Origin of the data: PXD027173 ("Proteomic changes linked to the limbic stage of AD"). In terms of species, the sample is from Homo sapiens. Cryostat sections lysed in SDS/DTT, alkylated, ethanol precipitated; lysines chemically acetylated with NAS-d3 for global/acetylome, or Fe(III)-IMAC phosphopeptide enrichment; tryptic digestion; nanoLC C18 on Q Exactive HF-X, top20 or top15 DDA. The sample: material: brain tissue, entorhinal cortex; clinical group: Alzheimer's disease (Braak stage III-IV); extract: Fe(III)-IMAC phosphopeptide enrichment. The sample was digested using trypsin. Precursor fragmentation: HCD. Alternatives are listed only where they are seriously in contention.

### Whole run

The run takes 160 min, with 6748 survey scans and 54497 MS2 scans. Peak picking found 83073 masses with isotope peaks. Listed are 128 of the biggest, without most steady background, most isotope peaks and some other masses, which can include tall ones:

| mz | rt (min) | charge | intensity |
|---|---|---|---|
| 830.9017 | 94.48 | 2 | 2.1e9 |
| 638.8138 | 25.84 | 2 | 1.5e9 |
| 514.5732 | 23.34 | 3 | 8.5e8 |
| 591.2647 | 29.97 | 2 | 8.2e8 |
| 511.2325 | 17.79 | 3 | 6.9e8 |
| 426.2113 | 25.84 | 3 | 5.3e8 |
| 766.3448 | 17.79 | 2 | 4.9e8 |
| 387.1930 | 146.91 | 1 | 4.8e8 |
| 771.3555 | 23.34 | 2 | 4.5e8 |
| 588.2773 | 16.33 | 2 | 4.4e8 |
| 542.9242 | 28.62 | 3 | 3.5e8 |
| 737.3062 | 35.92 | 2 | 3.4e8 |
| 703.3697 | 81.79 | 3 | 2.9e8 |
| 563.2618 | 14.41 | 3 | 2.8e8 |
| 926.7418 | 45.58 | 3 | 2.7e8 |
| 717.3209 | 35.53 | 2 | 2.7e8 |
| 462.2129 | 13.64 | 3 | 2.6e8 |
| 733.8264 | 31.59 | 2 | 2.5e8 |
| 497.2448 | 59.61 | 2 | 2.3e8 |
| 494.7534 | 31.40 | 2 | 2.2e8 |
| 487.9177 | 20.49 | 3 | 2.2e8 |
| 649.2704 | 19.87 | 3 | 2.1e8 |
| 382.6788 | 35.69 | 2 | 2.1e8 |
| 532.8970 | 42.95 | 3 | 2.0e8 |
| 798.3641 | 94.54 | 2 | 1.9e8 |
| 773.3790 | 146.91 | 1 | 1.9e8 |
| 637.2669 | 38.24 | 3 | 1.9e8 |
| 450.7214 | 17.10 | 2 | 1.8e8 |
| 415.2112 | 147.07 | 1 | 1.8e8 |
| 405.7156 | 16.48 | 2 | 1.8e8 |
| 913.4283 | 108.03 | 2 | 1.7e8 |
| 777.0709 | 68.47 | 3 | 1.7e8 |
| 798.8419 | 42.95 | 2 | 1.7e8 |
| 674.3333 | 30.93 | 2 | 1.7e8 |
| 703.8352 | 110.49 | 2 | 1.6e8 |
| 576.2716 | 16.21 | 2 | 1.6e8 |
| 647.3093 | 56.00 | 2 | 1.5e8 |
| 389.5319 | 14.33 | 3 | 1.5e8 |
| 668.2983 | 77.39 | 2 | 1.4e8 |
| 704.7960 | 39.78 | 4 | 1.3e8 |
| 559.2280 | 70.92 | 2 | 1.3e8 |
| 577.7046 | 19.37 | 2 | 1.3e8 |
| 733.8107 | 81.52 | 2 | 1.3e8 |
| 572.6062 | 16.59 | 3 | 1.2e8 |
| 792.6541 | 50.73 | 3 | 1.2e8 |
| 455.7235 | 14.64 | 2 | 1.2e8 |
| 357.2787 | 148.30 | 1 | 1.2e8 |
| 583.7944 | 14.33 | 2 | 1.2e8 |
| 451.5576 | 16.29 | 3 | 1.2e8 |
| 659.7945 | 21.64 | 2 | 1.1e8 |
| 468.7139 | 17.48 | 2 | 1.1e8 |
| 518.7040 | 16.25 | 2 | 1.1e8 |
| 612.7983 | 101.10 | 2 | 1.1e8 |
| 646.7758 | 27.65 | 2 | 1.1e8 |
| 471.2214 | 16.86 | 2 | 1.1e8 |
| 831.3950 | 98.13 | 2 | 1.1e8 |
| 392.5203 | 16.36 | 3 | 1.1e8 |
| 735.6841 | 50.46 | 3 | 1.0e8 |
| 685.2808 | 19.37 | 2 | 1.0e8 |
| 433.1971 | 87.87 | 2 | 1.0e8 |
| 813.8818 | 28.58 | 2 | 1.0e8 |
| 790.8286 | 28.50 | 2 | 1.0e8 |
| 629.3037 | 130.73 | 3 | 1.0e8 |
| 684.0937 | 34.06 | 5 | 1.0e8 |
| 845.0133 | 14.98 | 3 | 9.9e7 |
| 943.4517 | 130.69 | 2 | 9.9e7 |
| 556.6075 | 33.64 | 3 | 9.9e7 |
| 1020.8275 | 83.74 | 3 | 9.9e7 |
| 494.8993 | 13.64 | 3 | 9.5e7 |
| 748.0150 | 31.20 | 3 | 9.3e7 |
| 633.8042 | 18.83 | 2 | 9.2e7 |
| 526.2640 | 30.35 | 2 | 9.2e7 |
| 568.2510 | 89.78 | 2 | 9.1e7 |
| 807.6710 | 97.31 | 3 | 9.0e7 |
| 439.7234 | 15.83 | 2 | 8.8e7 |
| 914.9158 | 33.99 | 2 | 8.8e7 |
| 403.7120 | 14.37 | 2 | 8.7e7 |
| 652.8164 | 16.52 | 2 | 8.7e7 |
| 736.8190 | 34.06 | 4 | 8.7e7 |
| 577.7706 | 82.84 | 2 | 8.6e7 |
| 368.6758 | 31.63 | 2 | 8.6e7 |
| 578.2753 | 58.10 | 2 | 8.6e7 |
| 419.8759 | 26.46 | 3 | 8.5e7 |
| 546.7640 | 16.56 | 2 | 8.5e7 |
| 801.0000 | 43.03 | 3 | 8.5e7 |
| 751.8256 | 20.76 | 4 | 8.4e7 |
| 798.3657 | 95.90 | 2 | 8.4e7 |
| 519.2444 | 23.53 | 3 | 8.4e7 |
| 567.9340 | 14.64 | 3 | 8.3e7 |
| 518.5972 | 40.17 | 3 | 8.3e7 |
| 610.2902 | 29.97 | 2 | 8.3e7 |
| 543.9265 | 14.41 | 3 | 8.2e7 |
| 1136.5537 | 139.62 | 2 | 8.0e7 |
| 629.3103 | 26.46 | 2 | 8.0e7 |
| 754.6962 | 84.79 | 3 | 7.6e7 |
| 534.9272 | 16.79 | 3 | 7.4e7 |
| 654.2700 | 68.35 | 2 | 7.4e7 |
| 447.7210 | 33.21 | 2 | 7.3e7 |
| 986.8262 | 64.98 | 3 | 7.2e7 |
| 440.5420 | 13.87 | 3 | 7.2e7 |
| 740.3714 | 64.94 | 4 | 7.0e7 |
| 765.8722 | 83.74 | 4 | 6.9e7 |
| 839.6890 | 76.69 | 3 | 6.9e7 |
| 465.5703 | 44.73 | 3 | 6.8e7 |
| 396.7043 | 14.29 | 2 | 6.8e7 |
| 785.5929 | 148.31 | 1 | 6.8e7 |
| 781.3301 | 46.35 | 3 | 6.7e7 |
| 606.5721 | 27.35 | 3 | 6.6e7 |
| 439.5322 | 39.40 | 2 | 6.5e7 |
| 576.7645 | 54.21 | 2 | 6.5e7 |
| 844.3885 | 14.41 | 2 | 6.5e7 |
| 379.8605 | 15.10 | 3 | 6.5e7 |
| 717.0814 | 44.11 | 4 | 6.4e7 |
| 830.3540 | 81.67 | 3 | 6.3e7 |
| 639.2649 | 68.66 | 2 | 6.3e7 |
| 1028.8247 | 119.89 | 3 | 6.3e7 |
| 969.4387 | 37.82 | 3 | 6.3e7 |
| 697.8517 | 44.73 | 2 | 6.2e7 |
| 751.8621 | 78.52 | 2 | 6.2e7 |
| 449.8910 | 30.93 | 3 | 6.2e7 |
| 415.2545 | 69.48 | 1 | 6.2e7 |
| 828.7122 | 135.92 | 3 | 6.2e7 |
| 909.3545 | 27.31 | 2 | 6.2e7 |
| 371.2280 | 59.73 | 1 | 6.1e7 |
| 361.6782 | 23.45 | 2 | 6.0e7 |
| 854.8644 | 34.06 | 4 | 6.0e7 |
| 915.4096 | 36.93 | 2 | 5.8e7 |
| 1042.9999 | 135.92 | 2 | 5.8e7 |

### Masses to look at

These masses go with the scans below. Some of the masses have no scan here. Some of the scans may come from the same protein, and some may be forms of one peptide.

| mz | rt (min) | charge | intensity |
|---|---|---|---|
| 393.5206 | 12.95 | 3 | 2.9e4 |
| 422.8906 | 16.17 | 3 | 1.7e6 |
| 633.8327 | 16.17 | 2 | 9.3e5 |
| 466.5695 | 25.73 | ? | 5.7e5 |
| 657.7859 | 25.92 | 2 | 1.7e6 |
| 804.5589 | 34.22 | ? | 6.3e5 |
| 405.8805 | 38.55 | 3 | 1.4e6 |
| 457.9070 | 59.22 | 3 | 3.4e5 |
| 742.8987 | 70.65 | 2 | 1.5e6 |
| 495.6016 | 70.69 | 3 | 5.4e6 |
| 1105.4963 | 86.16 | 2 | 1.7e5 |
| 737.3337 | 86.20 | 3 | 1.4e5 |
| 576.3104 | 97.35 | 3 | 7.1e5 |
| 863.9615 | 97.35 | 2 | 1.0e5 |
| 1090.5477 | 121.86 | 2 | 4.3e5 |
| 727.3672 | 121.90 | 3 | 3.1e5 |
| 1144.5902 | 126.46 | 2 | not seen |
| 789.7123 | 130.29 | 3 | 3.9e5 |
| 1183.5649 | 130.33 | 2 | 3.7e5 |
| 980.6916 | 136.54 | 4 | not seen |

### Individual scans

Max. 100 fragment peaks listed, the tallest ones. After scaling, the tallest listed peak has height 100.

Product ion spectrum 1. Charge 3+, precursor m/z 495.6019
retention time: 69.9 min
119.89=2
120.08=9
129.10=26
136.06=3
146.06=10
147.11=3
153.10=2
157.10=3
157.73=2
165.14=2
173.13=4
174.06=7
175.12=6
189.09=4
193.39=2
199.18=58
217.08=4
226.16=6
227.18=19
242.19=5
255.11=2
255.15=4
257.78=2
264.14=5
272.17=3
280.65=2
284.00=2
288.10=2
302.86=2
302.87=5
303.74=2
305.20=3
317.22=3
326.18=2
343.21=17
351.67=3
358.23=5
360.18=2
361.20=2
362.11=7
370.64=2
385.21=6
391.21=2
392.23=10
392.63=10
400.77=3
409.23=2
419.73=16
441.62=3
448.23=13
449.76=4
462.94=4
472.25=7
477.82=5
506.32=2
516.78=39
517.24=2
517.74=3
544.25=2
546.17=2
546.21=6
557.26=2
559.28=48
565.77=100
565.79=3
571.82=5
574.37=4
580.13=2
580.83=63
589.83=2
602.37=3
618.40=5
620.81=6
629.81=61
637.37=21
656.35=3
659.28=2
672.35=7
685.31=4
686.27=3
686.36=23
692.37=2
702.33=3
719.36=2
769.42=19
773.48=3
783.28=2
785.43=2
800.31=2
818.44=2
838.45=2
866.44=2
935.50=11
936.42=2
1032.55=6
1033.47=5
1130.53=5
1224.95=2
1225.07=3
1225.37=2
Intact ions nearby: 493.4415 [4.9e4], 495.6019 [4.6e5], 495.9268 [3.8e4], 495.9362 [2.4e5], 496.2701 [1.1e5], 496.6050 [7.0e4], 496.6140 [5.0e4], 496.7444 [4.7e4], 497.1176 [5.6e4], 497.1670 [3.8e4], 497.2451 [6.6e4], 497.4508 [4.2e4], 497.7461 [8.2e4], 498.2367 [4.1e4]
Peaks accounted for: {"y(1)": 175.12, "internal SE-CO": 189.09, "a(2)": 199.18, "internal SE": 217.08, "internal KP": 226.16, "b(2)": 227.18, "internal LK": 242.19, "y(2)-NH3": 255.15, "y(2)": 272.17, "y(3)-NH3": 326.18, "y(3)": 343.21, "b(7)-H3PO4^2": 358.23, "internal PPS[+79.9663]": 362.11, "y(7)^2": 385.21, "y(8)-H3PO4^2": 419.73, "precursor-H3PO4^3": 462.94, "y(4)": 472.25, "y(10)-H3PO4^2": 516.78, "y(9)^2": 517.24, "y(5)": 559.28, "y(10)^2": 565.77, "y(11)-H3PO4^2": 580.83, "b(6)-H3PO4": 618.40, "y(11)-H2O^2": 620.81, "y(11)^2": 629.81, "y(12)-H3PO4^2": 637.37, "internal PPS[+79.9663]PIS": 659.28, "y(12)^2": 686.36, "y(7)": 769.42, "y(8)-H3PO4": 838.45, "y(9)-H3PO4": 935.50, "y(8)": 936.42, "y(10)-H3PO4": 1032.55, "y(9)": 1033.47, "y(10)": 1130.53}
Candidate: ILKPPS[+79.9663]PISEAPR
Match probability: 99%

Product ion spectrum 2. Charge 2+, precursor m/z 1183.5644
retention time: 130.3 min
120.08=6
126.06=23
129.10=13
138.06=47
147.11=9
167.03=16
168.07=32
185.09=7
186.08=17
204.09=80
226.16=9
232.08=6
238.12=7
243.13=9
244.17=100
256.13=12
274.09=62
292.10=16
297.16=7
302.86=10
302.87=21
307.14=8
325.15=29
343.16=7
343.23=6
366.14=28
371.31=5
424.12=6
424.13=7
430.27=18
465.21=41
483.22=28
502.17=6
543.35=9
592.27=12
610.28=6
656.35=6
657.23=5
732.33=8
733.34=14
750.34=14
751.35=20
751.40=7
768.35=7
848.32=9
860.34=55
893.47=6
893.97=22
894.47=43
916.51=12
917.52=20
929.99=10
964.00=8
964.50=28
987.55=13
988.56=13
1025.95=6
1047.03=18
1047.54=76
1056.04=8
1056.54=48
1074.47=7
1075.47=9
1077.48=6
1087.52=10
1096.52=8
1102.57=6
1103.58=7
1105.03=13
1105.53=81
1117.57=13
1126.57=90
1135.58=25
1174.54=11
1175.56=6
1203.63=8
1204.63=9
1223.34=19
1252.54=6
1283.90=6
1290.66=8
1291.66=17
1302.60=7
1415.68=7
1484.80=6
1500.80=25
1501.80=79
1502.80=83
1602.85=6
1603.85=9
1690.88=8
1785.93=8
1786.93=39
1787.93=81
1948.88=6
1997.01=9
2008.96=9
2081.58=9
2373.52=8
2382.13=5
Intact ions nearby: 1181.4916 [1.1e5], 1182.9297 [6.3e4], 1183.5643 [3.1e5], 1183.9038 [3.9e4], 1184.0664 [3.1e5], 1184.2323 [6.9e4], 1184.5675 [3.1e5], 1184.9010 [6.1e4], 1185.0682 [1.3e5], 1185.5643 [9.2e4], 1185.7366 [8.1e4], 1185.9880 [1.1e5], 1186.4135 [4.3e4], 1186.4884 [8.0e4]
Peaks accounted for: {"Imm-F": 120.08, "y(1)-H2O": 129.10, "y(1)": 147.11, "y(2)-H2O": 226.16, "b(3)-H2O": 238.12, "y(2)": 244.17, "b(3)": 256.13, "b(4)-H2O": 325.15, "b(4)": 343.16, "y(3)": 343.23, "y(4)": 430.27, "b(6)-H3PO4": 483.22, "y(5)": 543.35, "b(9)-H3PO4": 768.35, "b(9)-H2O": 848.32, "y(17)^2": 893.47, "y(8)": 916.51, "y(9)": 987.55, "y(9) M+1": 988.56, "y(10)": 1102.57, "y(10) M+1": 1103.58, "y(11)": 1203.63, "y(11) M+1": 1204.63, "y(12)": 1290.66, "y(14)": 1500.80, "y(17)": 1785.93}
Candidate: SAPSS[+79.9663]APSTPLSTDAPEFLSVPK
Match probability: 70%
Other candidates: S[+79.9663]APSSAPSTPLSTDAPEFLSVPK - 15%; SAPS[+79.9663]SAPSTPLSTDAPEFLSVPK - 10%

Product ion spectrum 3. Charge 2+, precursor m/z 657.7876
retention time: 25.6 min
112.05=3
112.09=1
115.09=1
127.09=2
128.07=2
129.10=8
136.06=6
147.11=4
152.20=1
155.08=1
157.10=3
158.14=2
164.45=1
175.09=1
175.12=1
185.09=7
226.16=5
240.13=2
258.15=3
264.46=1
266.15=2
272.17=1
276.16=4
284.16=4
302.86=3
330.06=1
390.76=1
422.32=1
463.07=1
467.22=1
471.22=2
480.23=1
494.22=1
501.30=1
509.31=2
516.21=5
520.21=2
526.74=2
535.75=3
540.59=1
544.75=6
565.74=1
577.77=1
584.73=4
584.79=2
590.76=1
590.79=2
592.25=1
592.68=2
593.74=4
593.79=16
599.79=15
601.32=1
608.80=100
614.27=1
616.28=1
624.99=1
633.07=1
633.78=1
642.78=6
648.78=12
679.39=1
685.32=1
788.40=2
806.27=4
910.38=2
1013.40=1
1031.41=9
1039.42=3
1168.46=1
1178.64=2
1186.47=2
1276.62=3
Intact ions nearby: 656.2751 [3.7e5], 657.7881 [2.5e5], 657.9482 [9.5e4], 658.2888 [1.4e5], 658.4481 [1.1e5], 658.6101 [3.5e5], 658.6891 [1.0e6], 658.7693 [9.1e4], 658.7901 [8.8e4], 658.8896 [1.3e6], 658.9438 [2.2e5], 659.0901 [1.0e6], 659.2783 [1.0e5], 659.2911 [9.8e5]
Peaks accounted for: none made
Candidate: unidentified

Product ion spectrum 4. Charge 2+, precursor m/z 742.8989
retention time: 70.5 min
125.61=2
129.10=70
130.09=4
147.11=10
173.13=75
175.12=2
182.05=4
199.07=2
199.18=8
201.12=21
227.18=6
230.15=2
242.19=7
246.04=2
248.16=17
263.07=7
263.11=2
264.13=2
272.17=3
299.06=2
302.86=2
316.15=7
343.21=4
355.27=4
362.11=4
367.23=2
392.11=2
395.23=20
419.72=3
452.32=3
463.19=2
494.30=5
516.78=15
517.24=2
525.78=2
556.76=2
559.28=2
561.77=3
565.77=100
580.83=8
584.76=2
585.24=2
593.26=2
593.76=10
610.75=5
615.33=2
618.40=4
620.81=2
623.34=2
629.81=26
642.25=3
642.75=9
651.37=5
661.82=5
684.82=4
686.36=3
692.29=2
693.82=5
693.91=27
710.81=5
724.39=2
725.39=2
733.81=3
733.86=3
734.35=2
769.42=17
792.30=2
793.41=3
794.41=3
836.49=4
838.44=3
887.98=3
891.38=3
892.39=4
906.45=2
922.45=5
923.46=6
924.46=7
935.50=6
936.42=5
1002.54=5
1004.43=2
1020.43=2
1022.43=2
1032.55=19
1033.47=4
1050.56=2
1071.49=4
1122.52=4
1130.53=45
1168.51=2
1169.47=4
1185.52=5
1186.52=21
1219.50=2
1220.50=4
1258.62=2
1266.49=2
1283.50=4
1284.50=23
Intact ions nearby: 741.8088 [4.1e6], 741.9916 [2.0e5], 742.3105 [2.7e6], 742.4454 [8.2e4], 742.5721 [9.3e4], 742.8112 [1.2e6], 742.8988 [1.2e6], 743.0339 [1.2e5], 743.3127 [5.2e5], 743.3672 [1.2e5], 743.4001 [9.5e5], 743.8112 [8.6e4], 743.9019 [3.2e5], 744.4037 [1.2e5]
The same neutral mass as scan 1, in a different charge state. Recurring here: scan 1's y(7), y(8), y(9), y(9)^2, y(10), y(10)^2, y(11)^2 and y(12)^2.
Peaks accounted for: {"internal IS-CO": 173.13, "y(1)": 175.12, "a(2)": 199.18, "internal IS": 201.12, "b(2)": 227.18, "internal LK": 242.19, "y(2)": 272.17, "y(3)": 343.21, "b(3)": 355.27, "internal PPS[+79.9663]": 362.11, "y(8)-H3PO4^2": 419.72, "b(4)": 452.32, "y(10)-H3PO4^2": 516.78, "y(9)^2": 517.24, "y(10)-H2O^2": 556.76, "y(5)": 559.28, "y(10)^2": 565.77, "y(11)-H3PO4^2": 580.83, "b(6)-H3PO4": 618.40, "y(11)-H2O^2": 620.81, "y(11)^2": 629.81, "y(12)^2": 686.36, "precursor-H3PO4^2": 693.91, "y(7)": 769.42, "y(8)-H3PO4": 838.44, "y(9)-H3PO4": 935.50, "y(8)": 936.42, "y(10)-H3PO4": 1032.55, "y(9)": 1033.47, "y(10)": 1130.53, "y(11)": 1258.62}
Candidate: ILKPPS[+79.9663]PISEAPR
Match probability: 99%

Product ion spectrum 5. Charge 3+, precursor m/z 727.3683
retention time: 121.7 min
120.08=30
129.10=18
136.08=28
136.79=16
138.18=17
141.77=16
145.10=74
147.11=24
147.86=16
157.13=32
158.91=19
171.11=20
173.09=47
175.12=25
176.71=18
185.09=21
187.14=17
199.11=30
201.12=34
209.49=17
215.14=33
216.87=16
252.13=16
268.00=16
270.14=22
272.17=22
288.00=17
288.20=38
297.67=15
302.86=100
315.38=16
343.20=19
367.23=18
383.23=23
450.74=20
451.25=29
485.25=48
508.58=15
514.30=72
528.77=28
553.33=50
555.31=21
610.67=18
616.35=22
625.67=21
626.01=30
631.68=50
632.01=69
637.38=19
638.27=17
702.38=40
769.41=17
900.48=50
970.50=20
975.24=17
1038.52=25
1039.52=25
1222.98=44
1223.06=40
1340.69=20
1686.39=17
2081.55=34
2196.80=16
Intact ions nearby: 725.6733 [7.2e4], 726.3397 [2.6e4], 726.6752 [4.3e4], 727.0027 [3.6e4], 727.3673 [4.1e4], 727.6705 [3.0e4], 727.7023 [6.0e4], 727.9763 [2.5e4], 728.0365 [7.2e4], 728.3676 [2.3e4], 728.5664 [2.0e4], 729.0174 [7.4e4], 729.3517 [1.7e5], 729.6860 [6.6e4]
Peaks accounted for: {"a(2)": 145.10, "b(2)": 173.09, "y(1)": 175.12, "b(3)-H2O": 252.13, "b(3)": 270.14, "y(2)": 288.20, "internal TALG": 343.20, "internal PTAL": 383.23, "y(8)^2": 450.74, "y(9)-H3PO4^2": 485.25, "y(4)": 514.30, "y(10)-H3PO4^2": 528.77, "internal PTALGI": 553.33, "b(6)": 555.31, "y(6)": 702.38, "y(8)": 900.48}
Candidate: TAPTALGITLSSS[+79.9663]PTSTPELR
Match probability: 95%

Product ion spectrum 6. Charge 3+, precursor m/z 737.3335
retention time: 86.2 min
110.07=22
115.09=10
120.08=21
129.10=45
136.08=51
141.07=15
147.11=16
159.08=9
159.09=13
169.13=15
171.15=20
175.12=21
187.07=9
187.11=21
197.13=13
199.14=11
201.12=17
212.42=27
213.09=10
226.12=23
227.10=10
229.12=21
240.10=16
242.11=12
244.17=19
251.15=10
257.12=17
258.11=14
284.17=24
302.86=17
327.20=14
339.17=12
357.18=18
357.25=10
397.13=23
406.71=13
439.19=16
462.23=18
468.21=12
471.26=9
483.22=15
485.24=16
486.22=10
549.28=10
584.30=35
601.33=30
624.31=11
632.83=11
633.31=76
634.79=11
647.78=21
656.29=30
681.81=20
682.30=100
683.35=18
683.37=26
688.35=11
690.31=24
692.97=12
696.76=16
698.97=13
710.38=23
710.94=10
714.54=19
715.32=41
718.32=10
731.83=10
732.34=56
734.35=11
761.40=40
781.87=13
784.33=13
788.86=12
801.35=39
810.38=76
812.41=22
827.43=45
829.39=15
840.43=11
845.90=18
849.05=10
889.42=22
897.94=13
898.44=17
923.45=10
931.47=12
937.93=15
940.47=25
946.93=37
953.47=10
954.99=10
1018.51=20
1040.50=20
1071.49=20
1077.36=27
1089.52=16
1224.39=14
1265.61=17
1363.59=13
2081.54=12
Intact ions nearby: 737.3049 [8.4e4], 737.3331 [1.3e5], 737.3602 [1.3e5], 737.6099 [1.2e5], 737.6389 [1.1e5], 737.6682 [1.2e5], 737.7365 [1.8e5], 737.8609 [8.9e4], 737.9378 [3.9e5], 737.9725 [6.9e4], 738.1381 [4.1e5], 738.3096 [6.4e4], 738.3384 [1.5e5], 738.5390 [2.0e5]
Peaks accounted for: {"y(1)": 175.12, "y(6)-NH3^2": 357.18, "y(5)-NH3": 584.30, "y(5)": 601.33, "y(12)-H3PO4^2": 633.31, "y(12)^2": 682.30, "y(13)^2": 731.83, "y(7)": 827.43, "b(8)-H2O": 829.39, "y(9)-H3PO4": 953.47, "y(10)-H3PO4": 1040.50, "y(12)-H3PO4": 1265.61, "y(12)": 1363.59}
Candidate: NSSQSLMVPQSGS[+79.9663]PEPESIR
Match probability: 85%
Other candidates: NSSQSLMVPQS[+79.9663]GSPEPESIR - 5%

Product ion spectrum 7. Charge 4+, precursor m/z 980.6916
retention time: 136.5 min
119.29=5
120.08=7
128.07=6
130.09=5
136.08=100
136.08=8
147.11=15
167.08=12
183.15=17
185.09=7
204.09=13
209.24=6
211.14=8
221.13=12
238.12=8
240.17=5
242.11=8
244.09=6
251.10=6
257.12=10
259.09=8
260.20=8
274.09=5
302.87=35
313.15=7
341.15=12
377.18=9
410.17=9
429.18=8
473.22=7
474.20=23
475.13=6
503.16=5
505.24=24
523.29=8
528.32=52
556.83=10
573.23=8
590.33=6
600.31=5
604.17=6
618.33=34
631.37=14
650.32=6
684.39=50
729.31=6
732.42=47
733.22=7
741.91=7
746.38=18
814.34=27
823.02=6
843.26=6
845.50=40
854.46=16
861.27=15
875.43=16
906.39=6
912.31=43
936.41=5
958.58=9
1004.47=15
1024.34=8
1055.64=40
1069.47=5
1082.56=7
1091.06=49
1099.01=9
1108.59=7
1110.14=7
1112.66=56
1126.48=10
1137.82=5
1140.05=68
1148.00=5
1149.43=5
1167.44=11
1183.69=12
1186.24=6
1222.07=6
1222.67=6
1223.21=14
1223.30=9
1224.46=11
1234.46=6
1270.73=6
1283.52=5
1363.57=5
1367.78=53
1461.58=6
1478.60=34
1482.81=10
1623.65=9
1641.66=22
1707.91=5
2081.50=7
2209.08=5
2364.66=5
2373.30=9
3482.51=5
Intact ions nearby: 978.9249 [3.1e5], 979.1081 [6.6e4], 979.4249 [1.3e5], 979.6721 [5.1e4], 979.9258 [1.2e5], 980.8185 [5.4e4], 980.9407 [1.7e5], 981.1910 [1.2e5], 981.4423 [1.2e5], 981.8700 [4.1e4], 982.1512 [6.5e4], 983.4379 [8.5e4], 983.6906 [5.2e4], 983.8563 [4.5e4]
Peaks accounted for: {"Imm-F": 120.08, "y(1)-NH3": 130.09, "Imm-Y": 136.08, "y(1)": 147.11, "internal PS-H2O": 167.08, "internal PL-CO": 183.15, "internal PS": 185.09, "internal PL": 211.14, "a(2)": 221.13, "internal PGS": 242.11, "internal QD": 244.09, "internal SY": 251.10, "internal QQ": 257.12, "internal EE": 259.09, "y(2)": 260.20, "internal PSAG": 313.15, "internal PQD": 341.15, "b(3)": 377.18, "internal LTEE": 473.22, "internal EDDD": 475.13, "internal EEED": 503.16, "b(4)": 505.24, "internal PSAGPL": 523.29, "y(9)^2": 528.32, "y(10)^2": 556.83, "a(5)": 590.33, "b(5)-H2O": 600.31, "b(5)": 618.33, "y(5)": 631.37, "y(13)^2": 684.39, "y(6)": 732.42, "y(14)^2": 741.91, "b(6)": 746.38, "y(7)": 845.50, "y(16)^2": 854.46, "b(7)": 875.43, "y(8)": 958.58, "b(8)": 1004.47, "y(9)": 1055.64, "y(21)-H3PO4^2": 1091.06, "y(10)": 1112.66, "y(21)^2": 1140.05, "y(11)": 1183.69, "y(12)": 1270.73, "b(11)": 1363.57, "y(13)": 1367.78, "b(12)": 1478.60, "y(14)": 1482.81, "b(13)-H2O": 1623.65, "b(13)": 1641.66, "y(16)": 1707.91}
Candidate: TFQQIQEEEDDDYPGSYS[+79.9663]PQDPSAGPLLTEELIK
Match probability: 70%
Other candidates: TFQQIQEEEDDDYPGS[+79.9663]YSPQDPSAGPLLTEELIK - 30%

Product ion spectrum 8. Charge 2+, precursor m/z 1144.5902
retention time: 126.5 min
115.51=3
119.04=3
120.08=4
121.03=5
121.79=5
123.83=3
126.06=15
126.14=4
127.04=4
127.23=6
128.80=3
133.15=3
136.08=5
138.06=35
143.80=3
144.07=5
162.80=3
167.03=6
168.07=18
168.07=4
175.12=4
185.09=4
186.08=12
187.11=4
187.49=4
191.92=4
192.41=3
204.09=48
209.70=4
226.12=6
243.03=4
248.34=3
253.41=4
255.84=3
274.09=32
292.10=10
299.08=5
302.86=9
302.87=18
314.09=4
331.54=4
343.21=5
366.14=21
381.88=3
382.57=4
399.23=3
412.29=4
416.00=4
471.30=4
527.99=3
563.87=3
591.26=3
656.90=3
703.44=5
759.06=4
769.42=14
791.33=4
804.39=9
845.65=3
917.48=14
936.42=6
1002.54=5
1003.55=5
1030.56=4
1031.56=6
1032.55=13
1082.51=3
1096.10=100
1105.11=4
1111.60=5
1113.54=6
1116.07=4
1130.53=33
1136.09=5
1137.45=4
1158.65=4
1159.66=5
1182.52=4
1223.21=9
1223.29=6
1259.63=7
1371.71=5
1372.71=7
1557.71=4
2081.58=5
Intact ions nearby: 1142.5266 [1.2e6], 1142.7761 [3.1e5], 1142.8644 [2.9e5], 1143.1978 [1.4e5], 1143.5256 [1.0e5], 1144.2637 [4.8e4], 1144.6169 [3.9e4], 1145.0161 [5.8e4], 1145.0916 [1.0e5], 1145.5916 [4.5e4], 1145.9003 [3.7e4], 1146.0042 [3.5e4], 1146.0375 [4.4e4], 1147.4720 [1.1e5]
Compared with scan 1, the neutral mass is about 803.38 Da heavier. The peaks in common include scan 1's y(1), y(3), y(7), y(8) and y(10). Moved by the same mass: scan 1's b(2) to 1030.56 (b(10) here).
Peaks accounted for: {"Imm-F": 120.08, "y(1)": 175.12, "y(3)": 343.21, "y(7)": 769.42, "b(8)": 804.39, "b(9)": 917.48, "y(8)": 936.42, "b(10)": 1030.56, "y(10)-H3PO4": 1032.55, "y(10)": 1130.53, "precursor-NH3^2": 1136.09, "b(11)": 1158.65, "b(11) M+1": 1159.66, "y(12)": 1371.71, "y(12) M+1": 1372.71}
Candidate: ASGQAFELILKPPS[+79.9663]PISEAPR
Match probability: 90%

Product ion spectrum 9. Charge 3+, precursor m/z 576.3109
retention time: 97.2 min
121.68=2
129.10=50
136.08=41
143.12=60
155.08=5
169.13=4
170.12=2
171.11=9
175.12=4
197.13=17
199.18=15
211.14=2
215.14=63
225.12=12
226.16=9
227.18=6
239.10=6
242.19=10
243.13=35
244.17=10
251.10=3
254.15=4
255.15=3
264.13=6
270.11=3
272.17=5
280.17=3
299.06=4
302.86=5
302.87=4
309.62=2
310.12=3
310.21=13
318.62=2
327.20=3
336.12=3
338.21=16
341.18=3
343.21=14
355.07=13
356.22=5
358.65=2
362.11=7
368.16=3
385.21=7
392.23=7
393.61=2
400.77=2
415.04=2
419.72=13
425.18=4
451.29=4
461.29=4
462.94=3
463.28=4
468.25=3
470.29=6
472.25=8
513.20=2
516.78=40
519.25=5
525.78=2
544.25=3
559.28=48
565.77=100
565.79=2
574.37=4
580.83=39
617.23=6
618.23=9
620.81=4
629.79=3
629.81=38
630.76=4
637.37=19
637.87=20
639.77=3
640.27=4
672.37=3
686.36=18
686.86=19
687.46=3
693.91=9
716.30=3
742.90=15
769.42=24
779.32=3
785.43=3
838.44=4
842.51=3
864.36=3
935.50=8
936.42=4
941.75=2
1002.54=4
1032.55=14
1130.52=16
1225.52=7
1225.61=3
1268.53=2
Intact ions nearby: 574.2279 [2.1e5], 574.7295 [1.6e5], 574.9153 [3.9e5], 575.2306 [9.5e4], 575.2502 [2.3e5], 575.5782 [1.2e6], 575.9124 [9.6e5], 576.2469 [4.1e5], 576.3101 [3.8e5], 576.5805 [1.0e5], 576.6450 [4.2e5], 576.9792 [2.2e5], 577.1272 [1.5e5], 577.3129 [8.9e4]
Compared with scan 1, this peptide measures about 242.13 Da heavier. Shared peaks include scan 1's y(5), y(7), y(7)^2, y(8), y(10), y(10)^2, y(11)^2 and y(12)^2.
Peaks accounted for: {"y(1)": 175.12, "internal LI-CO": 199.18, "internal PI": 211.14, "a(2)": 215.14, "b(2)-H2O": 225.12, "internal KP": 226.16, "internal LI": 227.18, "internal LK": 242.19, "b(2)": 243.13, "y(2)-NH3": 255.15, "y(2)": 272.17, "b(3)-H2O": 338.21, "y(3)": 343.21, "b(3)": 356.22, "internal PPS[+79.9663]": 362.11, "y(7)^2": 385.21, "y(8)-H3PO4^2": 419.72, "b(4)-H2O": 451.29, "y(9)-H3PO4^2": 468.25, "y(4)": 472.25, "y(10)-H3PO4^2": 516.78, "y(5)": 559.28, "y(10)^2": 565.77, "y(11)-H3PO4^2": 580.83, "y(11)-H2O^2": 620.81, "y(11)^2": 629.81, "y(12)-H3PO4^2": 637.37, "y(12)-H3PO4^2 M+1": 637.87, "y(6)": 672.37, "y(12)^2": 686.36, "y(12)^2 M+1": 686.86, "y(13)-H3PO4^2": 693.91, "y(13)^2": 742.90, "y(7)": 769.42, "y(8)-H3PO4": 838.44, "y(9)-H3PO4": 935.50, "y(8)": 936.42, "y(10)-H3PO4": 1032.55, "y(10)": 1130.52}
Candidate: ELILKPPS[+79.9663]PISEAPR
Match probability: 99%

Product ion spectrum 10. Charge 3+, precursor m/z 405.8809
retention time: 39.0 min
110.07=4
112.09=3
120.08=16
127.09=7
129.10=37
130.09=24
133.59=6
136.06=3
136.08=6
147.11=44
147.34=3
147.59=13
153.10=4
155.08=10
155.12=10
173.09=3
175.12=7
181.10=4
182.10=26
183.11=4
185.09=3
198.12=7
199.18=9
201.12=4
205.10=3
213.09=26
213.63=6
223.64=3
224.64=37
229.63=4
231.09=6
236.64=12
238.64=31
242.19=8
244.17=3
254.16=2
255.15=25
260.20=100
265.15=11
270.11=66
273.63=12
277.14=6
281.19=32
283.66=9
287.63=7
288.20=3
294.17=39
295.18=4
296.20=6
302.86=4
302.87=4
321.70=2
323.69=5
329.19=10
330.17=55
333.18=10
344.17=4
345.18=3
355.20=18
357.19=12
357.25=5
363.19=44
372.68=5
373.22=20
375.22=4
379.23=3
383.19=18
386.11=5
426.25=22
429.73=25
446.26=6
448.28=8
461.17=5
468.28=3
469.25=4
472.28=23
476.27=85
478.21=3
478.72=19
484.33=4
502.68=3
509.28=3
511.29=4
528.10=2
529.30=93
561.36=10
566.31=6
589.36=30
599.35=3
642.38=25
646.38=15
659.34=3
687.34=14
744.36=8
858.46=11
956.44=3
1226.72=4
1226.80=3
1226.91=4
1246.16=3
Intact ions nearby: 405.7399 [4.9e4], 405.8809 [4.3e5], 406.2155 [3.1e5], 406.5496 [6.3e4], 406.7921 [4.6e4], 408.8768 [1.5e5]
Peaks accounted for: {"Imm-H": 110.07, "Imm-R-NH3": 112.09, "internal GP-CO": 127.09, "y(1)-H2O": 129.10, "y(1)-NH3": 130.09, "y(1)": 147.11, "b(2)^2": 147.59, "internal GP": 155.08, "b(3)-H3PO4^2": 182.10, "internal PD-CO": 185.09, "internal PD": 213.09, "b(3)^2": 231.09, "y(4)^2": 236.64, "b(4)-H3PO4^2": 238.64, "y(2)-H2O": 242.19, "y(2)": 260.20, "y(5)^2": 265.15, "internal GPD": 270.11, "b(2)-NH3": 277.14, "b(4)^2": 287.63, "b(2)": 294.17, "b(5)-H3PO4^2": 295.18, "y(6)^2": 321.70, "b(6)-H3PO4^2": 323.69, "b(5)^2": 344.17, "b(3)-H3PO4": 363.19, "b(6)^2": 372.68, "precursor-H3PO4^3": 373.22, "y(3)": 375.22, "internal IGPD": 383.19, "b(8)-H3PO4^2": 429.73, "b(3)": 461.17, "y(4)": 472.28, "b(4)-H3PO4": 476.27, "b(8)^2": 478.72, "y(5)-H2O": 511.29, "y(5)": 529.30, "b(5)-H3PO4": 589.36, "y(6)": 642.38, "b(6)-H3PO4": 646.38, "a(5)": 659.34, "b(5)": 687.34, "b(6)": 744.36, "b(8)-H3PO4": 858.46, "b(8)": 956.44}
Candidate: RHS[+79.9663]LIGPDIK
Match probability: 99%

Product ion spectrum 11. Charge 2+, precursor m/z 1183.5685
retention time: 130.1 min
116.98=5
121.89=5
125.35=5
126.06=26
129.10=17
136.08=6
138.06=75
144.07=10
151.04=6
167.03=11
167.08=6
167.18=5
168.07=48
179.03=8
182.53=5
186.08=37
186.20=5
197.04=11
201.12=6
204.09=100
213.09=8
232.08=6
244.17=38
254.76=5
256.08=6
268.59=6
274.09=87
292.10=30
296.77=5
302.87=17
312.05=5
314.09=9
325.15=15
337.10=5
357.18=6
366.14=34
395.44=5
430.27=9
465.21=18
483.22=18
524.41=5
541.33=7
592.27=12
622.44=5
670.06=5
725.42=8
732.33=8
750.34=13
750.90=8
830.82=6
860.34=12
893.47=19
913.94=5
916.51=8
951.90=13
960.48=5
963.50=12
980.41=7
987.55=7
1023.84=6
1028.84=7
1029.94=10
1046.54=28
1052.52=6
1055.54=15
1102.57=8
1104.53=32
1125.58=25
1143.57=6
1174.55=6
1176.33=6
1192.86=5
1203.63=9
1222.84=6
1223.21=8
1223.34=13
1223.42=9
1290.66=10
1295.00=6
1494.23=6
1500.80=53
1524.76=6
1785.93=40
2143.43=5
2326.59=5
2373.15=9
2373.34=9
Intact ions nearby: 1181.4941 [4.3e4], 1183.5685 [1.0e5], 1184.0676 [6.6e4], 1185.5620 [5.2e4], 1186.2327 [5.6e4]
Peaks accounted for: {"y(1)-H2O": 129.10, "y(2)": 244.17, "b(4)-H2O": 325.15, "internal APST": 357.18, "y(4)": 430.27, "b(6)-H3PO4": 483.22, "y(14)^2": 750.90, "y(17)^2": 893.47, "y(8)": 916.51, "y(19)-H3PO4^2": 963.50, "y(9)": 987.55, "y(21)-H3PO4^2": 1055.54, "y(10)": 1102.57, "y(21)^2": 1104.53, "precursor-H2O^2": 1174.55, "y(11)": 1203.63, "y(12)": 1290.66, "y(14)": 1500.80, "y(17)": 1785.93}
Candidate: SAPSS[+79.9663]APSTPLSTDAPEFLSVPK
Match probability: 70%
Other candidates: SAPS[+79.9663]SAPSTPLSTDAPEFLSVPK - 25%

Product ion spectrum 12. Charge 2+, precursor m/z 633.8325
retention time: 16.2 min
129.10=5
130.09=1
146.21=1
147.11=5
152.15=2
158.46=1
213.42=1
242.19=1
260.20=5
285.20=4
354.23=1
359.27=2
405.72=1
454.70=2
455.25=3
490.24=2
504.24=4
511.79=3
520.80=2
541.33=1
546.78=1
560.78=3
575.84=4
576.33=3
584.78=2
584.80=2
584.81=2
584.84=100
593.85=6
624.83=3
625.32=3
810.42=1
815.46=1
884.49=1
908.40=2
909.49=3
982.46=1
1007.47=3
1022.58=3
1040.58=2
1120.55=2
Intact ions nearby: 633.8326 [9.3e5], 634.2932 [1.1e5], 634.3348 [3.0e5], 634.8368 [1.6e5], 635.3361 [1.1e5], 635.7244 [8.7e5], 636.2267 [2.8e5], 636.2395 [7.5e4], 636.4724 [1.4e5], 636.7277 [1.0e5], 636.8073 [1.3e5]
Peaks accounted for: {"y(1)-H2O": 129.10, "y(1)-NH3": 130.09, "y(1)": 147.11, "y(2)-H2O": 242.19, "y(2)": 260.20, "b(2)": 285.20, "b(3)-H3PO4": 354.23, "y(3)": 359.27, "b(7)-H3PO4^2": 405.72, "b(7)^2": 454.70, "b(8)-H3PO4^2": 455.25, "b(8)^2": 504.24, "b(9)-H3PO4^2": 511.79, "y(9)-H2O^2": 546.78, "b(9)^2": 560.78, "precursor-H3PO4^2": 584.84, "precursor-H2O^2": 624.83, "precursor-NH3^2": 625.32, "b(7)-H3PO4": 810.42, "y(7)": 815.46, "y(8)-H3PO4": 884.49, "b(7)": 908.40, "b(8)-H3PO4": 909.49, "y(8)": 982.46, "b(8)": 1007.47, "b(9)-H3PO4": 1022.58, "b(9)": 1120.55}
Candidate: RKS[+79.9663]QEAQVLK
Match probability: 99%

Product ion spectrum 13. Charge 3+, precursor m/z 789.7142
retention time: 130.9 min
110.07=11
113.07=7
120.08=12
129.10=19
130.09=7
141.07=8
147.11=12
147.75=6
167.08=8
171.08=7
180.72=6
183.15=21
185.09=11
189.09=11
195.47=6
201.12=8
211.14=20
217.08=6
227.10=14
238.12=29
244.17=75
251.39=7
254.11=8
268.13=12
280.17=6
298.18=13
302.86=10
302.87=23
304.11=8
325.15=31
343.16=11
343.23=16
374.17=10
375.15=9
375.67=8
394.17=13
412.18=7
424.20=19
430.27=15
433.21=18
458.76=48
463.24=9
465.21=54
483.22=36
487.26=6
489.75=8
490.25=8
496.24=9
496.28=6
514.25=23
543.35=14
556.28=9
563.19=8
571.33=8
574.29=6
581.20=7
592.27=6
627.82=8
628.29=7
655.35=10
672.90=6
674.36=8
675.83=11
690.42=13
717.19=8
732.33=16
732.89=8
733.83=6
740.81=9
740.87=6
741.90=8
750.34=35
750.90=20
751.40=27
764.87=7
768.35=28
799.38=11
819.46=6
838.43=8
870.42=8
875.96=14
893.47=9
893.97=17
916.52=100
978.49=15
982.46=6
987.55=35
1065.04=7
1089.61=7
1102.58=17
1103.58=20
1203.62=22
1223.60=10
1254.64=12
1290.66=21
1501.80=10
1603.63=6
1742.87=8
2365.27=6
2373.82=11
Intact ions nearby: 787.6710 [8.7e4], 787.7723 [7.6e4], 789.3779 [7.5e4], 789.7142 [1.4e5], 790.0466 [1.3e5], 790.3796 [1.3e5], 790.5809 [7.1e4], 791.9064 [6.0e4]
Peaks accounted for: {"Imm-F": 120.08, "y(1)-H2O": 129.10, "y(1)-NH3": 130.09, "b(2)-H3PO4": 141.07, "y(1)": 147.11, "internal PS-H2O": 167.08, "internal ST-H2O": 171.08, "internal PL-CO": 183.15, "internal PS": 185.09, "internal ST": 189.09, "internal LS": 201.12, "internal PL": 211.14, "internal TD": 217.08, "internal PE": 227.10, "b(3)-H3PO4": 238.12, "y(2)": 244.17, "internal PLS-H2O": 280.17, "internal PLS": 298.18, "internal STD": 304.11, "b(4)-H3PO4": 325.15, "internal APSS": 343.16, "y(3)": 343.23, "internal PEF": 374.17, "internal STDA": 375.15, "b(5)-H3PO4": 412.18, "y(4)": 430.27, "y(8)^2": 458.76, "b(6)-H3PO4": 483.22, "internal PEFL": 487.26, "internal PSTPL": 496.28, "internal PLSTD": 514.25, "y(5)": 543.35, "b(6)-H2O": 563.19, "internal PEFLS": 574.29, "b(6)": 581.20, "y(6)": 690.42, "y(14)-H2O^2": 741.90, "y(14)^2": 750.90, "y(14)^2 M+1": 751.40, "b(9)-H3PO4": 768.35, "y(7)": 819.46, "y(17)^2": 893.47, "y(17)^2 M+1": 893.97, "y(8)": 916.52, "b(11)-H3PO4": 978.49, "y(9)": 987.55, "y(10)": 1102.58, "y(10) M+1": 1103.58, "y(11)": 1203.62, "y(12)": 1290.66}
Candidate: S[+79.9663]APSSAPSTPLSTDAPEFLSVPK via the M+1 peak
Match probability: 60%
Other candidates: SAPSS[+79.9663]APSTPLSTDAPEFLSVPK via the M+1 peak - 30%; SAPS[+79.9663]SAPSTPLSTDAPEFLSVPK via the M+1 peak - 10%

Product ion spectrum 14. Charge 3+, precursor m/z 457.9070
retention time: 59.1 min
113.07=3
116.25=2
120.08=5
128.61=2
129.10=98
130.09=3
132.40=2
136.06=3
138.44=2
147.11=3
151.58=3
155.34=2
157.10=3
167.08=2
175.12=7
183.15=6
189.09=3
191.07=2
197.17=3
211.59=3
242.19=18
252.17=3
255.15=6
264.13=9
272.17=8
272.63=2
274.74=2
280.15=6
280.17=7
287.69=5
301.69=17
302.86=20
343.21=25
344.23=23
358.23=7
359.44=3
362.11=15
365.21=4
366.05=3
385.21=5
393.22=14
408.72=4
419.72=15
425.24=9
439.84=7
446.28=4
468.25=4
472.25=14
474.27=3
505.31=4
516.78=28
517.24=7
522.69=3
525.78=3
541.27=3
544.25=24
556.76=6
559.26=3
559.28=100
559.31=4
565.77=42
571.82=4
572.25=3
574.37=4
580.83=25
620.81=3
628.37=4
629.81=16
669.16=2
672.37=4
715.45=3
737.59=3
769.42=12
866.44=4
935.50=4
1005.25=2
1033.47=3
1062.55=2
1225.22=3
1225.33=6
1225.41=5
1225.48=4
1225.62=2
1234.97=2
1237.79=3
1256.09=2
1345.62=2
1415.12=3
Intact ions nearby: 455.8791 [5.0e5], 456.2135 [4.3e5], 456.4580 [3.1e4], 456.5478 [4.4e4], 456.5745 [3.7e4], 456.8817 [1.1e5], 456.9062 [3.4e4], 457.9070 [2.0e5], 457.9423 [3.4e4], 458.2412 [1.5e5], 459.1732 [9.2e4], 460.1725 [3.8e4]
Compared with scan 4, this peptide measures about 113.08 Da lighter. Shared peaks include scan 4's y(2), y(3), y(5), y(7), y(9), y(9)^2, y(10)^2 and y(11)^2. Shifted by that mass: scan 4's b(3) to 242.19 (b(2) here).
Peaks accounted for: {"y(1)": 175.12, "b(2)": 242.19, "y(2)-NH3": 255.15, "y(2)": 272.17, "y(5)^2": 280.15, "b(6)-H3PO4^2": 301.69, "y(3)": 343.21, "b(7)-H3PO4^2": 358.23, "internal PPS[+79.9663]": 362.11, "y(7)^2": 385.21, "y(8)-H3PO4^2": 419.72, "y(9)-H3PO4^2": 468.25, "y(4)": 472.25, "b(5)-H3PO4": 505.31, "y(10)-H3PO4^2": 516.78, "y(9)^2": 517.24, "y(5)-H2O": 541.27, "y(10)-H2O^2": 556.76, "y(5)": 559.28, "y(10)^2": 565.77, "internal PPS[+79.9663]PI": 572.25, "y(11)-H3PO4^2": 580.83, "y(11)-H2O^2": 620.81, "y(11)^2": 629.81, "y(6)": 672.37, "b(7)-H3PO4": 715.45, "y(7)": 769.42, "y(9)-H3PO4": 935.50, "y(9)": 1033.47}
Candidate: LKPPS[+79.9663]PISEAPR
Match probability: 99%

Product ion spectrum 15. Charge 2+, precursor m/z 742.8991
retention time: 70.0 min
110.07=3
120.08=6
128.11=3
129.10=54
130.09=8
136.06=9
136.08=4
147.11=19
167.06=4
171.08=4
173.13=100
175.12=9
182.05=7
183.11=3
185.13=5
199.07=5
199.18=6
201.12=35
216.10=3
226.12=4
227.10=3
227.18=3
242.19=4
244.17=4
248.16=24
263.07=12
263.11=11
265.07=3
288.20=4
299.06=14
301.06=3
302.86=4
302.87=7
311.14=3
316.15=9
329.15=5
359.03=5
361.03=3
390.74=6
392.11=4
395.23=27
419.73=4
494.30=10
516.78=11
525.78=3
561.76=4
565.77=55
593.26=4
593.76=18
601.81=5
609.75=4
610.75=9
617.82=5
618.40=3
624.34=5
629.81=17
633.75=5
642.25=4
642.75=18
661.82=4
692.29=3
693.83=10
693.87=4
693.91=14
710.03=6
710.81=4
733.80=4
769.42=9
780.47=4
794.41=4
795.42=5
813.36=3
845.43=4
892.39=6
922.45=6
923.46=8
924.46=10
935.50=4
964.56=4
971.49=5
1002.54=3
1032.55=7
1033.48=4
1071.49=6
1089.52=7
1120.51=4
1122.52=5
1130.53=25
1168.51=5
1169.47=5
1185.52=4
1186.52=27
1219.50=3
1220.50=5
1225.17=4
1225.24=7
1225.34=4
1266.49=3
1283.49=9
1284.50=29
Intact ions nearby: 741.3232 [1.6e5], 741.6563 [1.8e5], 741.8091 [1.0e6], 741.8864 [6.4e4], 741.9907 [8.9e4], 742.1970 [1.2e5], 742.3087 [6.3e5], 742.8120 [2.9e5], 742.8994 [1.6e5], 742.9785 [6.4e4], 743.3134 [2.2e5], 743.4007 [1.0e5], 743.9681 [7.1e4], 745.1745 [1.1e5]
Same neutral mass as scan 1, at another charge and at about the same time. Shared peaks include that scan's b(2), y(1), y(7), y(9), y(10), y(10)^2 and y(11)^2.
Peaks accounted for: {"y(1)": 175.12, "a(2)": 199.18, "b(2)": 227.18, "y(8)-H3PO4^2": 419.73, "y(10)-H3PO4^2": 516.78, "y(10)^2": 565.77, "b(6)-H3PO4": 618.40, "y(11)^2": 629.81, "precursor-H3PO4^2": 693.91, "y(7)": 769.42, "b(7)-H2O": 795.42, "y(9)-H3PO4": 935.50, "y(10)-H3PO4": 1032.55, "y(9)": 1033.48, "y(10)": 1130.53}
Candidate: ILKPPS[+79.9663]PISEAPR
Match probability: 99%

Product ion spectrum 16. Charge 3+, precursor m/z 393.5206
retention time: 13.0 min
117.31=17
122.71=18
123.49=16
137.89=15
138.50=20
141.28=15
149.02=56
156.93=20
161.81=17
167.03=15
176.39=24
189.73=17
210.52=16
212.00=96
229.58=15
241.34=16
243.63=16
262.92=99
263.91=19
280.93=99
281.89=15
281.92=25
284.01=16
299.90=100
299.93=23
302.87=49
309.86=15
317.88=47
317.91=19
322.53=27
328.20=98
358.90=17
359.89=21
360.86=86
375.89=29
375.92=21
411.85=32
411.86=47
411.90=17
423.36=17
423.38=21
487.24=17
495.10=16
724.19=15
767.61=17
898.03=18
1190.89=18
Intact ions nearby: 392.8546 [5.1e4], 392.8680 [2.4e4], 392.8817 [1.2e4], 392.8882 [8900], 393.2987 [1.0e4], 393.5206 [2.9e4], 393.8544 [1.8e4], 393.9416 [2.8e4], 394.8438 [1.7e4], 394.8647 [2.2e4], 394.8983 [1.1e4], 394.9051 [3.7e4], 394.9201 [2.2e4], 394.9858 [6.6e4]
Peaks accounted for: none made
Candidate: none found

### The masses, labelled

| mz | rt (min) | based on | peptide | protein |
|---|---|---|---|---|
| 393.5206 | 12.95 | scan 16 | no label | - |
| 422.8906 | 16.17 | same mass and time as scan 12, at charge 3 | RKS[+79.9663]QEAQVLK | STMN2 |
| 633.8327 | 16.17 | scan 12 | RKS[+79.9663]QEAQVLK | STMN2 |
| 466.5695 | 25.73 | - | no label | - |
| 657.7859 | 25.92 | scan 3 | no label | - |
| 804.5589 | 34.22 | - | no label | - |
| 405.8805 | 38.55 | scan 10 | RHS[+79.9663]LIGPDIK | MPDZ |
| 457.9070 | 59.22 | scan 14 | LKPPS[+79.9663]PISEAPR | STMN2 |
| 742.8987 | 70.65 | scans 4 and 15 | ILKPPS[+79.9663]PISEAPR | STMN2 |
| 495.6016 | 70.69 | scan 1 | ILKPPS[+79.9663]PISEAPR | STMN2 |
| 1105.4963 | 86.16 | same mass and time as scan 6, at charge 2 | NSSQSLMVPQSGS[+79.9663]PEPESIR (site uncertain) | MPDZ |
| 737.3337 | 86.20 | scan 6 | NSSQSLMVPQSGS[+79.9663]PEPESIR (site uncertain) | MPDZ |
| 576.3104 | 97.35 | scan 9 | ELILKPPS[+79.9663]PISEAPR | STMN2 |
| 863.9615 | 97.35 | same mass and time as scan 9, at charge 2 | ELILKPPS[+79.9663]PISEAPR | STMN2 |
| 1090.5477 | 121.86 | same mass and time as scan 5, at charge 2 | TAPTALGITLSSS[+79.9663]PTSTPELR | MPDZ |
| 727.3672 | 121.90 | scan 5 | TAPTALGITLSSS[+79.9663]PTSTPELR | MPDZ |
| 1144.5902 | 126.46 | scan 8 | ASGQAFELILKPPS[+79.9663]PISEAPR | STMN2 |
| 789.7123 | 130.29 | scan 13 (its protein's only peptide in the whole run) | S[+79.9663]APSSAPSTPLSTDAPEFLSVPK via the M+1 peak (site uncertain) | PITPNC1 (rests on one peptide) |
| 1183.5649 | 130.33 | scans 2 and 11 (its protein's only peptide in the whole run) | SAPSS[+79.9663]APSTPLSTDAPEFLSVPK (site uncertain) | PITPNC1 (rests on one peptide) |
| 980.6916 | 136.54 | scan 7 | TFQQIQEEEDDDYPGSYS[+79.9663]PQDPSAGPLLTEELIK (site uncertain) | RPRD1B |

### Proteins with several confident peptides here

- Scans 1, 4, 8, 9, 12, 14 and 15: 5 peptides of Stathmin-2 (STMN2, Q93045). These scans cover residues 49-69 and 95-104 of its 179 residues.
- Scans 5, 6 and 10: 3 peptides of Multiple PDZ domain protein (MPDZ, O75970). These scans cover residues 342-362, 1076-1085 and 1583-1602 of its 2070 residues.